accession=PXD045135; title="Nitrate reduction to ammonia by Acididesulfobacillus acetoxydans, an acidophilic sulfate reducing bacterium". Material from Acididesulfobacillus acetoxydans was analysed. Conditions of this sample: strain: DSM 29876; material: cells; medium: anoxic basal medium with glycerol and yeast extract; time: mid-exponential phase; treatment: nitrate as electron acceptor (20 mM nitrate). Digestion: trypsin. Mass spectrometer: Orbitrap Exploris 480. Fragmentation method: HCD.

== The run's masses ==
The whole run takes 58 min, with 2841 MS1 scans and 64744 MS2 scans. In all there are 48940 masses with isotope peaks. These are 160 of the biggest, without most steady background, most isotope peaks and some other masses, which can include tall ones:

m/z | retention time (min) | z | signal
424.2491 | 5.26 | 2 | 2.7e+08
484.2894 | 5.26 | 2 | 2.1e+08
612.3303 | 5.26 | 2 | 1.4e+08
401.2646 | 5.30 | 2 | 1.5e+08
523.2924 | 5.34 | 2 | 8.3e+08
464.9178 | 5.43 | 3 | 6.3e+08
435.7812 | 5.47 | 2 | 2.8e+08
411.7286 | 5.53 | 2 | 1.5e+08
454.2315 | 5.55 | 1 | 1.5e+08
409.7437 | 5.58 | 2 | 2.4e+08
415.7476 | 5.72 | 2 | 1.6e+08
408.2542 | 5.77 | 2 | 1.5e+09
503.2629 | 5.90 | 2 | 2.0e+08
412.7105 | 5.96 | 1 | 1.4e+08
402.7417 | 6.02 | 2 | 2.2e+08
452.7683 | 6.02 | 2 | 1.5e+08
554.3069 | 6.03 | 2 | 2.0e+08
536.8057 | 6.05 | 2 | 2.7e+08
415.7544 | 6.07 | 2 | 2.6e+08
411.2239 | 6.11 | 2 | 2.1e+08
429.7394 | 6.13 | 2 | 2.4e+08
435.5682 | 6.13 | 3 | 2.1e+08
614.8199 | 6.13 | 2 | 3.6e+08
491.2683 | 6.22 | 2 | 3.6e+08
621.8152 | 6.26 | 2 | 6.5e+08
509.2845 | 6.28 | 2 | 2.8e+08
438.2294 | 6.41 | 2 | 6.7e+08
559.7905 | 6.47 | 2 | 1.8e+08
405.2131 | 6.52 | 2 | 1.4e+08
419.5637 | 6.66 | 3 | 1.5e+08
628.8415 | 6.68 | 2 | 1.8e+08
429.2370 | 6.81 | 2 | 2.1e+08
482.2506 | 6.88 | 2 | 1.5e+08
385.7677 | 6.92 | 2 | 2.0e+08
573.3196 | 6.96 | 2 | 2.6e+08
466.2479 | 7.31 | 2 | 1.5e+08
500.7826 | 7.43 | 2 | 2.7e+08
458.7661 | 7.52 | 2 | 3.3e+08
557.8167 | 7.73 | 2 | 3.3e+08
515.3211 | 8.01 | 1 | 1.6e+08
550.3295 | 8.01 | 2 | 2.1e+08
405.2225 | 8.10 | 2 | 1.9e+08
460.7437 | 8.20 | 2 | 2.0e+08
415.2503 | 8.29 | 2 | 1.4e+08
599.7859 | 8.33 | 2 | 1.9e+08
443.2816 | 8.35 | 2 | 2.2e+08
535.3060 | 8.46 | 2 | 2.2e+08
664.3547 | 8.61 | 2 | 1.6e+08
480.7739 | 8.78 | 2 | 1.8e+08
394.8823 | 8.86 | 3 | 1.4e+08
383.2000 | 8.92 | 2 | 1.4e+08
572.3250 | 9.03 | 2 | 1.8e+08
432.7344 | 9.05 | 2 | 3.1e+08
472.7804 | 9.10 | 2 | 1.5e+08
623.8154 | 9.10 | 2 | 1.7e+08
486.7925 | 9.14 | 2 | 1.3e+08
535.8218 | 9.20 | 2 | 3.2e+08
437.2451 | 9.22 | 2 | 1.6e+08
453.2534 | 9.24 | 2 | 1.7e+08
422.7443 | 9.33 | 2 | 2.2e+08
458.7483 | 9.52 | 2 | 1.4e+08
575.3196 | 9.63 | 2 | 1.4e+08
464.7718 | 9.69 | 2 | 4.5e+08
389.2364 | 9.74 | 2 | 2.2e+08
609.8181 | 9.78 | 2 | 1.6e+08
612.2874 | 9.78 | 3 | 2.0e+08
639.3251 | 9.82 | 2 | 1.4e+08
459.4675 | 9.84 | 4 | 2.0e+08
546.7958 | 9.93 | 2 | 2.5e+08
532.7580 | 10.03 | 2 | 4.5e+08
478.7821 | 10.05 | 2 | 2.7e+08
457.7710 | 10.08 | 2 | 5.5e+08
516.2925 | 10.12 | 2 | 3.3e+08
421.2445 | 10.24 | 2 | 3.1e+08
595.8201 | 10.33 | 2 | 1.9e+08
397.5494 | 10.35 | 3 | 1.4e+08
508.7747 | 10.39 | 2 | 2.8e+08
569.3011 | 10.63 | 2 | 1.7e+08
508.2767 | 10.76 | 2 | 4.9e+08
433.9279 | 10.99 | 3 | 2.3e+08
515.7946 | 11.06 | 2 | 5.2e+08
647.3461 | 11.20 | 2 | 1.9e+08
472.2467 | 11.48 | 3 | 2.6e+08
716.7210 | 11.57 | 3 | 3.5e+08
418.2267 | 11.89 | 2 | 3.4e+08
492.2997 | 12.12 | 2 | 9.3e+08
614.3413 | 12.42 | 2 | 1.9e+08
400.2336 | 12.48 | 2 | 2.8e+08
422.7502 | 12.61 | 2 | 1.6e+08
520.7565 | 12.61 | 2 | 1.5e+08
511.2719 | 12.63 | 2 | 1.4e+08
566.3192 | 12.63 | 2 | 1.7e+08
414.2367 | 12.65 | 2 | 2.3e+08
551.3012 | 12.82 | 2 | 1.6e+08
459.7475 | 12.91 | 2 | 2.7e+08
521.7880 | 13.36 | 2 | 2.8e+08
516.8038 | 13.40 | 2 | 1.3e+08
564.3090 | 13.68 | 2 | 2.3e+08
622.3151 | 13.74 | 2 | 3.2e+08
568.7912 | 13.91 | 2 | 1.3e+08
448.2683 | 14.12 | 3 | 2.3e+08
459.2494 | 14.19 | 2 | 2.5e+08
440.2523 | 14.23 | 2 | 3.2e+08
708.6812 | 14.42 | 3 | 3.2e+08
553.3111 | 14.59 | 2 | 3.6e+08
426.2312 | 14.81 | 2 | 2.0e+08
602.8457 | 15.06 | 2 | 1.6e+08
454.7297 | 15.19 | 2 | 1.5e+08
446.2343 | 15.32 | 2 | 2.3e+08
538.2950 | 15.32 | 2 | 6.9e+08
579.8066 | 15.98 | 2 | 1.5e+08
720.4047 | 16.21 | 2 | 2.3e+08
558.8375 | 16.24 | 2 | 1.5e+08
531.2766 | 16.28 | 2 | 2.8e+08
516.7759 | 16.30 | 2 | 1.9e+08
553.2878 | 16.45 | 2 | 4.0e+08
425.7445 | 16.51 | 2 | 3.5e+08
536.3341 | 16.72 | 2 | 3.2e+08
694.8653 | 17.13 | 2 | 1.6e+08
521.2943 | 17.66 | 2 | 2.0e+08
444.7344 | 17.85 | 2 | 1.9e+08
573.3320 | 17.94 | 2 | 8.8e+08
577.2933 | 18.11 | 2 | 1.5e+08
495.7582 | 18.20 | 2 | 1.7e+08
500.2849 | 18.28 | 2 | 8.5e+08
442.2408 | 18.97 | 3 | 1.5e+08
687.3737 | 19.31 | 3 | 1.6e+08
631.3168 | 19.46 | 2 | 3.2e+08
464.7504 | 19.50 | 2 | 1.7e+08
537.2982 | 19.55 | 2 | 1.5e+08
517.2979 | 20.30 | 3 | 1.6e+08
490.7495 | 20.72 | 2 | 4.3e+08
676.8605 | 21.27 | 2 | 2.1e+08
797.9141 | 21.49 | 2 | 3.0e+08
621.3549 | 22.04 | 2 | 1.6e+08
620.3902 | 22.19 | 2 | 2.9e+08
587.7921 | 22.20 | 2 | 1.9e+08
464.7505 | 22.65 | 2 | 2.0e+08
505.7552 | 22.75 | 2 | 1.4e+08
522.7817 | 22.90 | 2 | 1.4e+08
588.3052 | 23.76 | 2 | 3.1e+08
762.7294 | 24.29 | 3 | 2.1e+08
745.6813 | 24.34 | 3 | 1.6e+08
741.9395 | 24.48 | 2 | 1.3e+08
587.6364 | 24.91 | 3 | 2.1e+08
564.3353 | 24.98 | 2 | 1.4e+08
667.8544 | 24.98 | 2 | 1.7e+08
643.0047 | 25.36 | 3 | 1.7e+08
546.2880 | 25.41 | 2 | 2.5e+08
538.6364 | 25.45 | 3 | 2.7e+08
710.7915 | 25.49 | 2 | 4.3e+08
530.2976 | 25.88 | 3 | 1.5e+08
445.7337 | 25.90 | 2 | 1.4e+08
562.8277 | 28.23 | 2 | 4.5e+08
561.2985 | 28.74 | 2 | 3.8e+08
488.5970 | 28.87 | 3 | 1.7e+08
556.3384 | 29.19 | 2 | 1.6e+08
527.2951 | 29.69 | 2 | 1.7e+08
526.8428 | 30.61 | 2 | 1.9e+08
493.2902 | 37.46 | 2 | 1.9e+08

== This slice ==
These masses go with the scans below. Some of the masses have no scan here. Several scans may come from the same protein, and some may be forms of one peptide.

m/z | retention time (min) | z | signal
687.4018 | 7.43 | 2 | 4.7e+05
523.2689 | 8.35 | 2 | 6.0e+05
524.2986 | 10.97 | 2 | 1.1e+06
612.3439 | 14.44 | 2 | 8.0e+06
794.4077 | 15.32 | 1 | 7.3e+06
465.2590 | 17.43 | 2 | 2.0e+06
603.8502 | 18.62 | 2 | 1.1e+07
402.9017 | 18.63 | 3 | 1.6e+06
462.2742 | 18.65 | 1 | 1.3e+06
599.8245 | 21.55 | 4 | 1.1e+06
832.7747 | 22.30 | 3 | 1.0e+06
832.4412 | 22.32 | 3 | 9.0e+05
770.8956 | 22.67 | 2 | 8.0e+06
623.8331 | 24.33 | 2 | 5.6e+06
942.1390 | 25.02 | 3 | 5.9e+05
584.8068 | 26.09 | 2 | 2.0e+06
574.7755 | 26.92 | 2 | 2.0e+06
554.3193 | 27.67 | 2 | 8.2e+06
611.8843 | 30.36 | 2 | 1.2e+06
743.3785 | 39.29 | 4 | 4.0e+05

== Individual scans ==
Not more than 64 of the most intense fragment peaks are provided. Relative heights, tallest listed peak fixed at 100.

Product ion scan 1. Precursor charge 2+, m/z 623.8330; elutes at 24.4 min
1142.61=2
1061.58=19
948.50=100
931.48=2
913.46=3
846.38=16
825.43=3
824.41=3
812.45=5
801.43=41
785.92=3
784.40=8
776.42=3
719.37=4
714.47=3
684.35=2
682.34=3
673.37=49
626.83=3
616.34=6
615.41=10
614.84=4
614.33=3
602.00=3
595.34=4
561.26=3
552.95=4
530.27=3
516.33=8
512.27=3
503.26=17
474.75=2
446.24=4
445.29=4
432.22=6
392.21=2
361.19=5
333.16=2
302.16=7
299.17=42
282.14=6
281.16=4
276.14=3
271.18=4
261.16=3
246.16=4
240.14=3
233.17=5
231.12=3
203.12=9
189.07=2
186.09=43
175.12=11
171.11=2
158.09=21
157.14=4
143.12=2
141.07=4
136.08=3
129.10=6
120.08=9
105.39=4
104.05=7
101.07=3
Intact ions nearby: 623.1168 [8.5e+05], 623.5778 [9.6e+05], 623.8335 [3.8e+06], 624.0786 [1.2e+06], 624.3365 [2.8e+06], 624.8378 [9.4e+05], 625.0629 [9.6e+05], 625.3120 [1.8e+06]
Annotated peaks:
y1 175.12
y3 361.19
y4 432.22
y5 503.26
y7 673.37
y8 801.43
y9 948.50
y9++ 474.75
y10 1061.58
b2 186.09
b3 299.17
b4 446.24
y8-NH3 784.40
y8-H2O++ 392.21
y9-NH3 931.48
b3-H2O 281.16
b3-NH3 282.14
a2 158.09
a3 271.18
int(GI-CO) 143.12
int(GI) 171.11
int(IF-CO) 233.17
int(IF) 261.16
int(FQ) 276.14
int(FQG) 333.16
immonium Q 101.07
immonium F 120.08
Interpretation: NAIFQGIAAGER
Probability: 99%
From: Cytidine deaminase (DEACI_1279, A0A8S0WAI2)

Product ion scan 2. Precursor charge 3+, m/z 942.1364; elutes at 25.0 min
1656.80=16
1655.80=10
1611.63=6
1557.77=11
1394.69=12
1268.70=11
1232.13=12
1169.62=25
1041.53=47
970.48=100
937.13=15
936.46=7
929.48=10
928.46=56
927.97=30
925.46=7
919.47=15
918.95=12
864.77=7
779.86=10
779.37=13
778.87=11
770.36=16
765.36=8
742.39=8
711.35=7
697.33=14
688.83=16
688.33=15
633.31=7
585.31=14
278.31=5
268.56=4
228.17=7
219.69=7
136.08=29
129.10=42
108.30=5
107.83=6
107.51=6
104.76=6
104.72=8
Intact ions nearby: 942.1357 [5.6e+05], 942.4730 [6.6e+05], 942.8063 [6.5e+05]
Annotated peaks:
y6 742.39
y8 970.48
y9 1041.53
y10 1169.62
y10++ 585.31
y11 1268.70
b6 633.31
b12++ 697.33
b13++ 778.87
b14 1655.80
b16++ 927.97
b12-H2O++ 688.33
b12-NH3++ 688.83
b13-NH3++ 770.36
b16-H2O++ 918.95
b16-NH3++ 919.47
precursor-NH3+++ 936.46
int(VK) 228.17
immonium Y 136.08
b13++ 13C 779.37
b16++ 13C 928.46
b14 13C 1656.80
Interpretation: YAQAQARPENYTYVKAPMVGTFYR
Probability: 90%
From: Acetyl-CoA carboxylase (DEACI_2500, A0A8S0WGS3)

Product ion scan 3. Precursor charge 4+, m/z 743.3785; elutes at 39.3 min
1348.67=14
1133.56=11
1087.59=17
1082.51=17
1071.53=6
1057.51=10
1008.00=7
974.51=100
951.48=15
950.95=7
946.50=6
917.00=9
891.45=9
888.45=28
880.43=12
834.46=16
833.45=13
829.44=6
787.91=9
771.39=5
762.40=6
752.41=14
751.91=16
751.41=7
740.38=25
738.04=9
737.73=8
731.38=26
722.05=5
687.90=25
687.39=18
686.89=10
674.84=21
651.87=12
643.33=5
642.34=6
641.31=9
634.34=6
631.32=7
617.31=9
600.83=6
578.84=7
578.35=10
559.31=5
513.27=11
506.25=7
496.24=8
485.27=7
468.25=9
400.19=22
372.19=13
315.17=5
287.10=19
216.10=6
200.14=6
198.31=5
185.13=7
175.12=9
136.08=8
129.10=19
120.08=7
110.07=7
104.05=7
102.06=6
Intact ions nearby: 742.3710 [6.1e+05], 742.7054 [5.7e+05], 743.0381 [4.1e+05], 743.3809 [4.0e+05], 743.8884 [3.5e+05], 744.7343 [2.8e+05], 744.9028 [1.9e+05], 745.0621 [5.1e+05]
Annotated peaks:
y1 175.12
y4 506.25
y5 634.34
y6 762.40
y7 891.45
y9 1133.56
y10++ 631.32
y11 1348.67
y11++ 674.84
y12++ 731.38
y13++ 787.91
y15++ 888.45
b5 641.31
b6 740.38
b9 951.48
b10 1082.51
y5-NH3 617.31
int(ISN) 315.17
immonium E 102.06
immonium M 104.05
immonium H 110.07
immonium F 120.08
Interpretation: VFEHQVPGGMISNLISQLEEQKAMER
Probability: 99%
From: Acetyl-CoA carboxylase (DEACI_2500, A0A8S0WGS3)

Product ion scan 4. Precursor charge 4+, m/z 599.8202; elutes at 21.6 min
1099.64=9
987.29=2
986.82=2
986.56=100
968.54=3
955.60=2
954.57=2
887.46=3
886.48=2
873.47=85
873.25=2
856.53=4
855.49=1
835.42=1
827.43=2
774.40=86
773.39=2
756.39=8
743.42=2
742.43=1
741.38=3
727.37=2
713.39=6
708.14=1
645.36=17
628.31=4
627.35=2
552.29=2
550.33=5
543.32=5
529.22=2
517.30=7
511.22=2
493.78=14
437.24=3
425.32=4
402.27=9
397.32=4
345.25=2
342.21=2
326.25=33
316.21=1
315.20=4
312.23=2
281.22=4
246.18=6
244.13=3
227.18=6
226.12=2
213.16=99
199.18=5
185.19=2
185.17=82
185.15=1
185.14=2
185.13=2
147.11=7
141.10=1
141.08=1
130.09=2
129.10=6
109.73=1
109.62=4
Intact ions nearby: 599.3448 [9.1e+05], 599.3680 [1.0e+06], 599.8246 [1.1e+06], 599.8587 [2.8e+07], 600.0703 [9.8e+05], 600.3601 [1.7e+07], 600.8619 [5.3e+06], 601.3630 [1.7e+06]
Annotated peaks:
y1 147.11
y5 543.32
y12++ 627.35
y14++ 713.39
y16++ 827.43
b16++ 835.42
y1-H2O 129.10
y1-NH3 130.09
Interpretation: KIIGDESPMTARPADSLAPGLEK
Probability: 90%
From: Acetyl-CoA carboxylase (DEACI_2500, A0A8S0WGS3)
Likely interfering peptide: VLLVEQDGVVK (2+, m/z 599.86): b2 213.16, y2 246.18, b3 326.25, y3 345.25, y4 402.27, b4 425.32, y5 517.30, y6 645.36, y7 774.40, y8 873.47, y9 986.56, y10 1099.64

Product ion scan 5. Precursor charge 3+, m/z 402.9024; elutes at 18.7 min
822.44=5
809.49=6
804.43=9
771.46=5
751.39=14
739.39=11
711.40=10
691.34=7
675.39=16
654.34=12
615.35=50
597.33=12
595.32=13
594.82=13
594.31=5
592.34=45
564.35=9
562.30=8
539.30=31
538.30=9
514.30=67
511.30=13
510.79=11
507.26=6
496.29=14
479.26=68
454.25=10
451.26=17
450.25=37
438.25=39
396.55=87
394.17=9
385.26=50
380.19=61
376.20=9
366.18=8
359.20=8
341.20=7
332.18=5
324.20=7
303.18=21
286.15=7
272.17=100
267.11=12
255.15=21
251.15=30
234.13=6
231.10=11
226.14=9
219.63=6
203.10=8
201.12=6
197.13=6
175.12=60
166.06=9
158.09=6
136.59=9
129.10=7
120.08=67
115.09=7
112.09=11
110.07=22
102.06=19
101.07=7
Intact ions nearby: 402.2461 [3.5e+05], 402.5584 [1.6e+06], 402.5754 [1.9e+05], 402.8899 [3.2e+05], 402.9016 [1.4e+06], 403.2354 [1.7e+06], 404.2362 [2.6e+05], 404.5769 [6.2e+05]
Annotated peaks:
y1 175.12
y2 272.17
y2++ 136.59
y3 385.26
y4 514.30
y5 615.35
b2 251.15
b3 380.19
b4 479.26
b7 822.44
y1-NH3 158.09
y2-NH3 255.15
y4-H2O 496.29
y6-NH3 711.40
y7-H2O 809.49
y9-H2O++ 538.30
b6-H2O 675.39
b7-H2O 804.43
int(TE-CO) 203.10
int(TE) 231.10
int(HE) 267.11
int(HEV) 366.18
immonium E 102.06
immonium H 110.07
immonium R-NH3 112.09
Interpretation: IHEVLTEIPR
Probability: 99%
From: Acetyl-CoA carboxylase (DEACI_2500, A0A8S0WGS3)

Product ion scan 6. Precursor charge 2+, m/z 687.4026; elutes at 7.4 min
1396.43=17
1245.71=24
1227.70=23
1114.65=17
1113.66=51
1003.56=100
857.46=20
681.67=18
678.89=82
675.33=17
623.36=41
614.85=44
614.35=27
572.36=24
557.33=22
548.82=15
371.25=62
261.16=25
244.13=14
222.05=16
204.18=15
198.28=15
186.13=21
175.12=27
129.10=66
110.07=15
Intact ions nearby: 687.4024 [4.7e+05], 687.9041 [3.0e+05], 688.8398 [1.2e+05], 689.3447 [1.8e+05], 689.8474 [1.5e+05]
Annotated peaks:
y2 261.16
y9 1003.56
y12 1245.71
y12++ 623.36
b2 186.13
b4 371.25
b11 1113.66
b11++ 557.33
b12 1227.70
b12++ 614.35
y1-H2O 129.10
y2-NH3 244.13
y10-NH3 1114.65
y12-NH3++ 614.85
b11-NH3++ 548.82
precursor-NH3++ 678.89
Interpretation: KGGKPGKFELANK
Probability: 90%
From: Acetoacetate metabolism regulatory protein AtoC (DEACI_1947, A0A8S0X017)

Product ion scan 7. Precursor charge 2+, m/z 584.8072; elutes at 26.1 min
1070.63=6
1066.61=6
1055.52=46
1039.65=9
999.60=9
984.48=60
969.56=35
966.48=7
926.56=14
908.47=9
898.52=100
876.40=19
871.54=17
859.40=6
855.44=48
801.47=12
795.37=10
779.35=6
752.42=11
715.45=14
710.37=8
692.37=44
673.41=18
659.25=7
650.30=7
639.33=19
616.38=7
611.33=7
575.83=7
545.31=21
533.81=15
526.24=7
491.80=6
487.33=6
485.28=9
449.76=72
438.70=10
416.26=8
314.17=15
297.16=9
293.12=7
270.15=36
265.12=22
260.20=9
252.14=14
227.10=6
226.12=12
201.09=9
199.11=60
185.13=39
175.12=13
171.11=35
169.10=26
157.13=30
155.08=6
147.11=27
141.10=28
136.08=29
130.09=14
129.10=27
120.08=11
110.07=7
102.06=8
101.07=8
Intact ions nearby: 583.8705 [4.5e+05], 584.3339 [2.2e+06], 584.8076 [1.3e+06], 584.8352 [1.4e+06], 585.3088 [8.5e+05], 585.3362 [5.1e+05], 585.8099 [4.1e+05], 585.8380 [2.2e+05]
Annotated peaks:
y1 175.12
y3 416.26
y4 545.31
y5 692.37
y6 855.44
y7 984.48
y8 1055.52
b2 185.13
b3 314.17
y7-H2O 966.48
a2 157.13
immonium Q 101.07
immonium E 102.06
immonium F 120.08
immonium Y 136.08
Interpretation: IAEYFEQLR
Probability: 99%
From: Acetyl-CoA carboxylase (DEACI_2500, A0A8S0WGS3)
Likely interfering peptide: TPAPQWNLIK (2+, m/z 584.34): y1 147.11, b2 199.11, y2 260.20, b3 270.15, y4 487.33, y5 673.41, y6 801.47, y7 898.52, b8 908.47, y8 969.56, y9 1066.61

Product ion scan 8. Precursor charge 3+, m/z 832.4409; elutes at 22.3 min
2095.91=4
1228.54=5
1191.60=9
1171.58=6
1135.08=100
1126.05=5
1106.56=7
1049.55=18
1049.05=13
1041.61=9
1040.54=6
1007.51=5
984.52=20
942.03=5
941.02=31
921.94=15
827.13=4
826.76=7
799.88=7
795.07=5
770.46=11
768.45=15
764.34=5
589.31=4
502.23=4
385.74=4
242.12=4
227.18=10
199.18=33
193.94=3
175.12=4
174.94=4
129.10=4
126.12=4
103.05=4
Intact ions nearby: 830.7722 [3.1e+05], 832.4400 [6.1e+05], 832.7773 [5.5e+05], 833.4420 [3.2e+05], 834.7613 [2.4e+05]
Annotated peaks:
y1 175.12
y7 770.46
y7++ 385.74
y10 1041.61
y18++ 941.02
y19++ 984.52
y20++ 1049.05
y21++ 1106.56
y22++ 1135.08
y23++ 1191.60
b2 227.18
b11 1171.58
y20-NH3++ 1040.54
y22-H2O++ 1126.05
a2 199.18
precursor-NH3+++ 826.76
y20++ 13C 1049.55
Interpretation: IIGDESPMTARPADSLAPGLEKAR
Probability: 90%
From: Acetyl-CoA carboxylase (DEACI_2500, A0A8S0WGS3)

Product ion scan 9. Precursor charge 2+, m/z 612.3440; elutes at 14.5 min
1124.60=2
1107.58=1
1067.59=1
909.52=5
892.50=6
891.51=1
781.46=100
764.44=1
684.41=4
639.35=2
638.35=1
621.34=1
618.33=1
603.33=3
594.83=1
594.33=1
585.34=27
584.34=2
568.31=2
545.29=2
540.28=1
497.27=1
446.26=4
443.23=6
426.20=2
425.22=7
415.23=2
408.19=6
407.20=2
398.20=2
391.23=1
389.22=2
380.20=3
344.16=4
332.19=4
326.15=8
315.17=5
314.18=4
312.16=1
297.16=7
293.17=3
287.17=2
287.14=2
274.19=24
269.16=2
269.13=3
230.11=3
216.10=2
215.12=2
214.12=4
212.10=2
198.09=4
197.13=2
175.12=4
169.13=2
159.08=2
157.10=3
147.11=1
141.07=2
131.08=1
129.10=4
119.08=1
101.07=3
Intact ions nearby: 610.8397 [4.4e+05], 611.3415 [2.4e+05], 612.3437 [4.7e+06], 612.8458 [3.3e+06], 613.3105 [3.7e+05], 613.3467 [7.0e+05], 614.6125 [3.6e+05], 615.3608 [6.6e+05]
Annotated peaks:
y1 175.12
y2 274.19
y3 389.22
y5 585.34
y6 684.41
y7 781.46
y7++ 391.23
y8 909.52
y10 1067.59
y11 1124.60
b2 157.10
b3 214.12
b4 315.17
b5 443.23
b6 540.28
b7 639.35
y5-NH3 568.31
y8-H2O 891.51
y8-NH3 892.50
y8-H2O++ 446.26
y9-NH3++ 497.27
y11-NH3 1107.58
b4-H2O 297.16
b5-H2O 425.22
b5-NH3 426.20
b7-H2O 621.34
a2 129.10
a4 287.17
a5 415.23
int(GT-CO) 131.08
int(GT-H2O) 141.07
int(GT) 159.08
int(PV-CO) 169.13
int(PV) 197.13
int(GGT-H2O) 198.09
int(TQ-H2O) 212.10
int(GGT) 216.10
int(TQ) 230.11
int(GTQ-H2O) 269.13
int(GTQ) 287.14
int(PVD) 312.16
int(GGTQ) 344.16
immonium Q 101.07
Interpretation: VGGTQPVPVDVR
Probability: 99%
From: Acetoacetate metabolism regulatory protein AtoC (DEACI_1947, A0A8S0X017)

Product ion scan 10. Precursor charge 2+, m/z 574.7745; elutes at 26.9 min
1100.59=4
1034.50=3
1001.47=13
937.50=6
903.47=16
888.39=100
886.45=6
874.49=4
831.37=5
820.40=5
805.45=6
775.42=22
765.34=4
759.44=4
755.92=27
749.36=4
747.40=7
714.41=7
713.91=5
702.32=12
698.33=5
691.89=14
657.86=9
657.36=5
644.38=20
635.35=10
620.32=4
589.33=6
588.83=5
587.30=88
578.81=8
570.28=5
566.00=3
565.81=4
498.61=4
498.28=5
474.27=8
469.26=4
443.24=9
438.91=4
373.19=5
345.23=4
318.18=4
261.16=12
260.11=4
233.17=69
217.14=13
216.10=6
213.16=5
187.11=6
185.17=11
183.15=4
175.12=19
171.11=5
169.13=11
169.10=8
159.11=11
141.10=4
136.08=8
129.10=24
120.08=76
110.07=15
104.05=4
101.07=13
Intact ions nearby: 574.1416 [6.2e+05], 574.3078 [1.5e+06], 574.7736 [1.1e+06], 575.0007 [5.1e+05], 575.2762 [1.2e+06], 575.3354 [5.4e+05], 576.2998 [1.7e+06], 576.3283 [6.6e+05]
Annotated peaks:
y1 175.12
y4 587.30
y5 702.32
y6 831.37
y7 888.39
y8 1001.47
b2 261.16
b3 318.18
a2 233.17
int(LG) 171.11
immonium F 120.08
Interpretation: FLGEDPWER
Probability: 99%
From: Acetyl-CoA carboxylase (DEACI_2500, A0A8S0WGS3)
Likely interfering peptide: LMQMAVELGR (2+, m/z 574.31): y3 345.23, b3 373.19, y4 474.27, y6 644.38, y7 775.42, y8 903.47

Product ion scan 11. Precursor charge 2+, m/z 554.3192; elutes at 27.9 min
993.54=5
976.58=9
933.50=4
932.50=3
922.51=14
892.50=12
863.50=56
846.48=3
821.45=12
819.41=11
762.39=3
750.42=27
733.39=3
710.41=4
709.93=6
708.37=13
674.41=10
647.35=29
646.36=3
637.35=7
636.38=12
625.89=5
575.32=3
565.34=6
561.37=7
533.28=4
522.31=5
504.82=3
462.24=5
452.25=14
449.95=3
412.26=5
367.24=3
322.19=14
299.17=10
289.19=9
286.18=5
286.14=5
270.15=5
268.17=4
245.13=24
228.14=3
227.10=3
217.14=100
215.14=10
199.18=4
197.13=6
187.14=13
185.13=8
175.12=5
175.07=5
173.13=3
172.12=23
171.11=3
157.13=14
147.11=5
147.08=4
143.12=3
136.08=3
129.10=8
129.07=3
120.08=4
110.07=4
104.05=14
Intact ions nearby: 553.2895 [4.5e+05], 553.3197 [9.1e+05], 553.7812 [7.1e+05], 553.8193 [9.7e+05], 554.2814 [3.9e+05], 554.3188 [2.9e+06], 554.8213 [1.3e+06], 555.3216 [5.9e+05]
Annotated peaks:
y1 147.11
y3 289.19
y4 452.25
y5 565.34
y6 636.38
y7 750.42
y8 863.50
y9 976.58
b2 245.13
y1-H2O 129.10
y7-NH3 733.39
y8-NH3 846.48
a2 217.14
int(LN) 228.14
int(LNA) 299.17
int(ILNA) 412.26
int(NALY) 462.24
immonium M 104.05
immonium Y 136.08
Interpretation: MILNALYAAK
Probability: 99%
From: Acetoacetate metabolism regulatory protein AtoC (DEACI_1947, A0A8S0X017)
Likely interfering peptide: AITLADAIYR (2+, m/z 553.82): y1 175.12, b2 185.13, b3 286.18, y4 522.31, y6 708.37, y7 821.45, y8 922.51

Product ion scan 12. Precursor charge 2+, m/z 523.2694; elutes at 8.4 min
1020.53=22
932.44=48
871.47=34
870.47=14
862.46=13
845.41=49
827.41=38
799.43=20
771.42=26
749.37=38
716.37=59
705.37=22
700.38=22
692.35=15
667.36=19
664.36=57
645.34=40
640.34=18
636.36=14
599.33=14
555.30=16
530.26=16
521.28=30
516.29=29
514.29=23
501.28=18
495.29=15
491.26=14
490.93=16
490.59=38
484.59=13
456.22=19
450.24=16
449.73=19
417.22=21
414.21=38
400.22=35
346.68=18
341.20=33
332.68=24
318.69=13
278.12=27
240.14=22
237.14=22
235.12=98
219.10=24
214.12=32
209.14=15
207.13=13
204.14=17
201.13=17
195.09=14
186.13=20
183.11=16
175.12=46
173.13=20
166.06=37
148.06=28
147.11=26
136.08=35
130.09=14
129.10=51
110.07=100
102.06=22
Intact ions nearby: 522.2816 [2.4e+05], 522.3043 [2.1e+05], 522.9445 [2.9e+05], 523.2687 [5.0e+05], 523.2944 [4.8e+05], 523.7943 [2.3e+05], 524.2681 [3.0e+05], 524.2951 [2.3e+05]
Annotated peaks:
y1 175.12
y3 417.22
y4 516.29
y5 645.34
y6 716.37
y7 845.41
y8 932.44
b2 201.13
y7-H2O 827.41
y7-H2O++ 414.21
b2-H2O 183.11
a2 173.13
immonium E 102.06
Interpretation: LSEAEVQNR
Probability: 99%
From: Glutamate-tRNA ligase (DEACI_1307, A0A8S0W8H7)

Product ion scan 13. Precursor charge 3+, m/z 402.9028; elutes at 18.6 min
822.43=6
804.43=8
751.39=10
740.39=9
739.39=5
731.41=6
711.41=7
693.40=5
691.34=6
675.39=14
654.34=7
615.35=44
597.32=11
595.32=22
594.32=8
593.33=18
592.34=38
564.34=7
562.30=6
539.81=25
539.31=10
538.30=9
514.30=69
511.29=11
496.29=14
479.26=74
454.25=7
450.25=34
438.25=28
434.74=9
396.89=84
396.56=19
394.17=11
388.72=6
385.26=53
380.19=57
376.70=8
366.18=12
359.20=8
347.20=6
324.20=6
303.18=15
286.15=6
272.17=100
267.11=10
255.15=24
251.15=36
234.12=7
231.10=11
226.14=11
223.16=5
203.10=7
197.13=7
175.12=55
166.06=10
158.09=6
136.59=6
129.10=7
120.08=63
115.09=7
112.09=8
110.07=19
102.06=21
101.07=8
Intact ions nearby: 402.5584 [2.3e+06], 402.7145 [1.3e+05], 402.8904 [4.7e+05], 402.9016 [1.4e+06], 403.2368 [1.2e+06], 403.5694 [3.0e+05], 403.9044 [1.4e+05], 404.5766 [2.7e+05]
The same precursor as scan 5 and at about the same time. The peaks in common include scan 5's b4, b7, y1, y2, y2++, y3, y4 and y5.
Annotated peaks:
y1 175.12
y2 272.17
y2++ 136.59
y3 385.26
y4 514.30
y5 615.35
b2 251.15
b3 380.19
b4 479.26
b6 693.40
b6++ 347.20
b7 822.43
y1-NH3 158.09
y2-NH3 255.15
y4-H2O 496.29
y6-NH3 711.41
y9-H2O++ 538.30
b6-H2O 675.39
b7-H2O 804.43
a2 223.16
int(TE-CO) 203.10
int(TE) 231.10
int(HE) 267.11
int(HEV) 366.18
immonium E 102.06
immonium H 110.07
immonium R-NH3 112.09
Interpretation: IHEVLTEIPR
Probability: 99%
From: Acetyl-CoA carboxylase (DEACI_2500, A0A8S0WGS3)

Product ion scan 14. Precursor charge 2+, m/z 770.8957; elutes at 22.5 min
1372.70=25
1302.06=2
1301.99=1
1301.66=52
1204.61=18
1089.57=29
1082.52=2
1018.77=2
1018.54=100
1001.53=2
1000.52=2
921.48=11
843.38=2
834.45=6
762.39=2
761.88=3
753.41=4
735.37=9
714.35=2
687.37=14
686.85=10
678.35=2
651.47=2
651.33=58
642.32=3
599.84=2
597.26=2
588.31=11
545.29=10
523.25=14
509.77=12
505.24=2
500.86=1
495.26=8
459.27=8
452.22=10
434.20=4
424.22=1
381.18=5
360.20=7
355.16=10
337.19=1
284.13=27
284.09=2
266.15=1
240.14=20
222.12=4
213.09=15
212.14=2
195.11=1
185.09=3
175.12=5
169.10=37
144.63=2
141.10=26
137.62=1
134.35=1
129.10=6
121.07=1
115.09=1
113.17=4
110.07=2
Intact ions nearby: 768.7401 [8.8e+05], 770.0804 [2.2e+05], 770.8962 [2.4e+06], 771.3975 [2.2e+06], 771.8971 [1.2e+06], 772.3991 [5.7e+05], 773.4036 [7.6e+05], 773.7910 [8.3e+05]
Annotated peaks:
y1 175.12
y3 360.20
y4 459.27
y5 588.31
y7 834.45
y8 921.48
y9 1018.54
y9++ 509.77
y10 1089.57
y10++ 545.29
y11 1204.61
y12 1301.66
y12++ 651.33
y13 1372.70
y13++ 686.85
y14++ 735.37
b2 169.10
b3 240.14
b4 337.19
b5 452.22
b6 523.25
b11 1082.52
y9-H2O 1000.52
b3-H2O 222.12
b5-H2O 434.20
b6-H2O 505.24
a2 141.10
a3 212.14
a5 424.22
a6 495.26
int(PS) 185.09
int(PD) 213.09
int(PAP) 266.15
int(APD) 284.13
int(APDA) 355.16
int(PAPD) 381.18
y9-H2O 13C 1001.53
Interpretation: APAPDAPSFVEVGQR
Probability: 99%
From: Acetyl-CoA carboxylase (DEACI_2500, A0A8S0WGS3)

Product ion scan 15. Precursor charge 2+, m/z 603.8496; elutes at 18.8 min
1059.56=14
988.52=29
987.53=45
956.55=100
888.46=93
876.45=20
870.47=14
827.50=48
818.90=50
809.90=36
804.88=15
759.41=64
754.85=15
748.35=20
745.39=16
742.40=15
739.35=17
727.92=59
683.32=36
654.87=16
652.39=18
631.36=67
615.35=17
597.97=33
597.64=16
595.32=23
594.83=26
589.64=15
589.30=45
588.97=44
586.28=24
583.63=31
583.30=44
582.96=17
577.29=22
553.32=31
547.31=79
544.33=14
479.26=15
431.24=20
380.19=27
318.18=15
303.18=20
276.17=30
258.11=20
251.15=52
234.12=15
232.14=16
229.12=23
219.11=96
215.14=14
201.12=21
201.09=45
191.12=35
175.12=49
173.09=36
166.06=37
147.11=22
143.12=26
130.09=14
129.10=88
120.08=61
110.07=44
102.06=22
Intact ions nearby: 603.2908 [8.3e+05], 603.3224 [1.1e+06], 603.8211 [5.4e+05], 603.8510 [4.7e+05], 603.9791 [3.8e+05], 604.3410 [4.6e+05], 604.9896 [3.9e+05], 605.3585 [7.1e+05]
Same neutral mass as scan 5, in a different charge state and at about the same time. The peaks in common include scan 5's b2, b3, b4, y1 and y5.
Annotated peaks:
y1 175.12
y5 615.35
y7 827.50
y8 956.55
y9++ 547.31
b2 251.15
b3 380.19
b4 479.26
immonium E 102.06
immonium H 110.07
Interpretation: IHEVLTEIPR
Probability: 99%
From: Acetyl-CoA carboxylase (DEACI_2500, A0A8S0WGS3)
Likely interfering peptide: FAVEQSLQAGR (2+, m/z 603.32): b2 219.11, y2 232.14, y3 303.18, b3 318.18, y4 431.24, y5 544.33, y6 631.36, y7 759.41, y8 888.46

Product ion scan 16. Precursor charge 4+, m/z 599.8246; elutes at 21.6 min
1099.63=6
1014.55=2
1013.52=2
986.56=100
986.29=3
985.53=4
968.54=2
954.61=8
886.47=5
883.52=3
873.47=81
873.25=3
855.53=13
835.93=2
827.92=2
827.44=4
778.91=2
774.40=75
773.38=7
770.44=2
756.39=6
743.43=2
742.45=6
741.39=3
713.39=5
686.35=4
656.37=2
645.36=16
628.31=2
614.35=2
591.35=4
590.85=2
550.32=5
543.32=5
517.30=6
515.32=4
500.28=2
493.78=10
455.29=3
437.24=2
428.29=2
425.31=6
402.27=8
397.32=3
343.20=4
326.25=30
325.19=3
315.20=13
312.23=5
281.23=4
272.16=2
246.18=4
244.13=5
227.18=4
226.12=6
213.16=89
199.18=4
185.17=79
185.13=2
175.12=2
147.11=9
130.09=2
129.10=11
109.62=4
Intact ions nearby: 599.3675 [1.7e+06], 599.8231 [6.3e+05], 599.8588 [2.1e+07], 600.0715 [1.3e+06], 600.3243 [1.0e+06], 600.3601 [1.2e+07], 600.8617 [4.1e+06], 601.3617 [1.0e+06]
The same precursor as scan 4 and at about the same time. Recurring here: scan 4's y1, y5, y14++ and y16++.
Annotated peaks:
y1 147.11
y5 543.32
y5++ 272.16
y6 614.35
y14++ 713.39
y15++ 778.91
y16++ 827.44
b6 656.37
y1-H2O 129.10
y1-NH3 130.09
Interpretation: KIIGDESPMTARPADSLAPGLEK
Probability: 90%
From: Acetyl-CoA carboxylase (DEACI_2500, A0A8S0WGS3)
Likely interfering peptide: VLLVEQDGVVK (2+, m/z 599.86): b2 213.16, y2 246.18, b3 326.25, y4 402.27, b4 425.31, y5 517.30, y6 645.36, y7 774.40, y8 873.47, y9 986.56

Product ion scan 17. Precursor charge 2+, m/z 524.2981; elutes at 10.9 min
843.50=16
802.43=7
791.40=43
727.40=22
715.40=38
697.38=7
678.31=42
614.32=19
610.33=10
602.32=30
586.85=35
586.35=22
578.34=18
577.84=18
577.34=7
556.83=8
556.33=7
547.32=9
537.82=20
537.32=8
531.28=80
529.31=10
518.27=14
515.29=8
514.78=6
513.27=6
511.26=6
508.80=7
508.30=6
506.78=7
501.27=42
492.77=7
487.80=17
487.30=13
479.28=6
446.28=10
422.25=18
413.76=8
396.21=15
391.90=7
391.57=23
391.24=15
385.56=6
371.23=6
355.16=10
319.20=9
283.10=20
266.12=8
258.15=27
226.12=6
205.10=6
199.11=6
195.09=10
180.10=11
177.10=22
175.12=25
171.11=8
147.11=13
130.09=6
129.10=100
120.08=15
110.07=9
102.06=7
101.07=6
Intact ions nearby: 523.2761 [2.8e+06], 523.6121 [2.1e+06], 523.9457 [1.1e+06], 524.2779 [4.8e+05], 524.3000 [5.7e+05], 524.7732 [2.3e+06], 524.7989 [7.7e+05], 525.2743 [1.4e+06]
Annotated peaks:
y1 147.11
y4 501.27
y5 602.32
y6 715.40
y7 843.50
y7++ 422.25
b2 205.10
b4 446.28
b5 547.32
y1-H2O 129.10
y1-NH3 130.09
y2-H2O 258.15
y6-H2O 697.38
b5-H2O 529.31
a2 177.10
precursor-H2O++ 515.29
int(PQE) 355.16
immonium Q 101.07
immonium E 102.06
immonium F 120.08
Interpretation: GFKLTPQEK
Probability: 99%
From: Orotate phosphoribosyltransferase (pyrE, A0A8S0X0Y9)
Likely interfering peptide: SGIIM[Oxidation]PDTAK (2+, m/z 524.77): y3 319.20, b4 371.23, y5 531.28, y6 678.31, y7 791.40

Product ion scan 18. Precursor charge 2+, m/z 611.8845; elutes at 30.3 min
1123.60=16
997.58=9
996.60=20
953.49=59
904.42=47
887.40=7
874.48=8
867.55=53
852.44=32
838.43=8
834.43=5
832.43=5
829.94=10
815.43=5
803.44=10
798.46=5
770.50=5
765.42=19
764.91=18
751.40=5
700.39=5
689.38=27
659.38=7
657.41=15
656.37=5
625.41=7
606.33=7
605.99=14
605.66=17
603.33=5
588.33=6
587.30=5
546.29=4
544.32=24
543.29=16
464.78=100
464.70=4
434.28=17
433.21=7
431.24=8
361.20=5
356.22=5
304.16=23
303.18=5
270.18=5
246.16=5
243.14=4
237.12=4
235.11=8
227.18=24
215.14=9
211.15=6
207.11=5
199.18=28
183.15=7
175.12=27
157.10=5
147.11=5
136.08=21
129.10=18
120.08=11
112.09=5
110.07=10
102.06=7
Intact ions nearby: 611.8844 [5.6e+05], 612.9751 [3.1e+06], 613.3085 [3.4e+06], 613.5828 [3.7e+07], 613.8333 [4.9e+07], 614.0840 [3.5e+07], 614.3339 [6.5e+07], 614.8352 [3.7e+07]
Annotated peaks:
y1 175.12
y3 303.18
y4 431.24
y5 544.32
y6 657.41
y7 770.50
y8 867.55
y8++ 434.28
y9 996.60
b2 227.18
b3 356.22
a2 199.18
immonium E 102.06
immonium R-NH3 112.09
Interpretation: ILEPLILQAGR
Probability: 99%
From: Cobalamin (Vitamin B12)-binding domain protein (DEACI_2810, A0A8S0X081)
Likely interfering peptide: VGITYTNLWR (2+, m/z 611.84): b2 157.10, b3 270.18, y2 361.20, y4 588.33, y5 689.38, y6 852.44, y7 953.49, y9 1123.60

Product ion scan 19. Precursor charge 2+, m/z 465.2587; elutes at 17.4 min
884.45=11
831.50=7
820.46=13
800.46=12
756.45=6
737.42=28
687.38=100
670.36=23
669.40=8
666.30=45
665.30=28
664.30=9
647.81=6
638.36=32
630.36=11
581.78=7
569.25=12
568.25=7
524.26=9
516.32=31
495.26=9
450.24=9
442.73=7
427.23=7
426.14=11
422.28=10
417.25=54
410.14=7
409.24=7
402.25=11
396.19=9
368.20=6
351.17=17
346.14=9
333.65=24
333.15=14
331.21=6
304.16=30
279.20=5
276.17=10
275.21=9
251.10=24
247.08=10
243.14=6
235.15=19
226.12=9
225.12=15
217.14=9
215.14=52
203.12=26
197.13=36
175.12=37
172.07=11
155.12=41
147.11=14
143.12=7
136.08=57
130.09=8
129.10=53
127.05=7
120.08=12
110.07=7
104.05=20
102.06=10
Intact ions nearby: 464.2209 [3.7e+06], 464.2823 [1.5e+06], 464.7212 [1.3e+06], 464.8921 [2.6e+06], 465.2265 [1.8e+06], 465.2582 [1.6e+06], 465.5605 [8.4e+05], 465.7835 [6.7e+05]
Annotated peaks:
y1 175.12
y2 304.16
y3 417.25
y4 516.32
y5 630.36
y6 687.38
b2 243.14
y6-NH3 670.36
b2-H2O 225.12
b4-H2O 396.19
b5-H2O 495.26
a1 102.06
a2 215.14
Interpretation: ELGNVLER
Probability: 99%
From: Acetoacetate metabolism regulatory protein AtoC (DEACI_1947, A0A8S0X017)
Likely interfering peptide: VMDYM[Oxidation]VSEFKK (3+, m/z 464.89): y1 147.11, y2 275.21, b3 346.14, y3 422.28, y5 638.36, y6 737.42, y7 884.45

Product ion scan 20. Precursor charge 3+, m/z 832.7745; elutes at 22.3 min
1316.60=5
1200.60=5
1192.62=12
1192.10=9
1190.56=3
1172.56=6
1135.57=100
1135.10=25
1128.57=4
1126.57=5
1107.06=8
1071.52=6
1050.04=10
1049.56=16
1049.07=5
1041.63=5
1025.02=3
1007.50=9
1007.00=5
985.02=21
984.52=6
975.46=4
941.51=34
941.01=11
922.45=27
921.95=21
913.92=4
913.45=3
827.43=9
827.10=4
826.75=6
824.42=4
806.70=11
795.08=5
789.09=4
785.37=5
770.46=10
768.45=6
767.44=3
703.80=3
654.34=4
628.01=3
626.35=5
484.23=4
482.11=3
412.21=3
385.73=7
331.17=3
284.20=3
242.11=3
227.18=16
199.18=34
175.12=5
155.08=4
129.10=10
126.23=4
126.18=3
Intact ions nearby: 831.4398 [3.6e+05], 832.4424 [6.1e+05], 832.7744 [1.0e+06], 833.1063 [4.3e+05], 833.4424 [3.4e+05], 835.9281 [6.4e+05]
Annotated peaks: -
Interpretation: unknown

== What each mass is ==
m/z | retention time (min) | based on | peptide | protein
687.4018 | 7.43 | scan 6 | KGGKPGKFELANK | Acetoacetate metabolism regulatory protein AtoC (A0A8S0X017)
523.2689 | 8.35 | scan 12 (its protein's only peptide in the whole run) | LSEAEVQNR | Glutamate-tRNA ligase (A0A8S0W8H7) (rests on one peptide)
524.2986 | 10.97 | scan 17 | GFKLTPQEK | pyrE
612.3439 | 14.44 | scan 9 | VGGTQPVPVDVR | Acetoacetate metabolism regulatory protein AtoC (A0A8S0X017)
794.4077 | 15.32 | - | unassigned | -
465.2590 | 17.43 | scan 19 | ELGNVLER | Acetoacetate metabolism regulatory protein AtoC (A0A8S0X017)
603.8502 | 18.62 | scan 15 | IHEVLTEIPR | Acetyl-CoA carboxylase (A0A8S0WGS3)
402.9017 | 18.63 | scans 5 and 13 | IHEVLTEIPR | Acetyl-CoA carboxylase (A0A8S0WGS3)
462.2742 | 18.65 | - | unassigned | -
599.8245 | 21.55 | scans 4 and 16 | KIIGDESPMTARPADSLAPGLEK | Acetyl-CoA carboxylase (A0A8S0WGS3)
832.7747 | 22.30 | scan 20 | unassigned | -
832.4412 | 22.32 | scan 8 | IIGDESPMTARPADSLAPGLEKAR | Acetyl-CoA carboxylase (A0A8S0WGS3)
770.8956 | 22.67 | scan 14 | APAPDAPSFVEVGQR | Acetyl-CoA carboxylase (A0A8S0WGS3)
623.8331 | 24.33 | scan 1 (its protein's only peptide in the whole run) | NAIFQGIAAGER | Cytidine deaminase (A0A8S0WAI2) (rests on one peptide)
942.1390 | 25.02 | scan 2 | YAQAQARPENYTYVKAPMVGTFYR | Acetyl-CoA carboxylase (A0A8S0WGS3)
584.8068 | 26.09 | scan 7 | IAEYFEQLR | Acetyl-CoA carboxylase (A0A8S0WGS3)
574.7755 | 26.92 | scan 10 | FLGEDPWER | Acetyl-CoA carboxylase (A0A8S0WGS3)
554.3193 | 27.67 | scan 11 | MILNALYAAK | Acetoacetate metabolism regulatory protein AtoC (A0A8S0X017)
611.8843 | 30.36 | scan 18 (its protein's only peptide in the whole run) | ILEPLILQAGR | Cobalamin (Vitamin B12)-binding domain protein (A0A8S0X081) (rests on one peptide)
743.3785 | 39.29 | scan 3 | VFEHQVPGGMISNLISQLEEQKAMER | Acetyl-CoA carboxylase (A0A8S0WGS3)

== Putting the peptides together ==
- Scans 2, 3, 4, 5, 7, 8, 10, 13, 14, 15 and 16: 8 peptides of Acetyl-CoA carboxylase (DEACI_2500, A0A8S0WGS3). These scans cover residues 57-65, 266-274, 291-326, 387-411 and 541-579 of its 628 residues.
- Scans 6, 9, 11 and 19: 4 peptides of Acetoacetate metabolism regulatory protein AtoC (DEACI_1947, A0A8S0X017). These scans cover residues 349-361, 392-403, 487-494 and 540-549 of its 579 residues.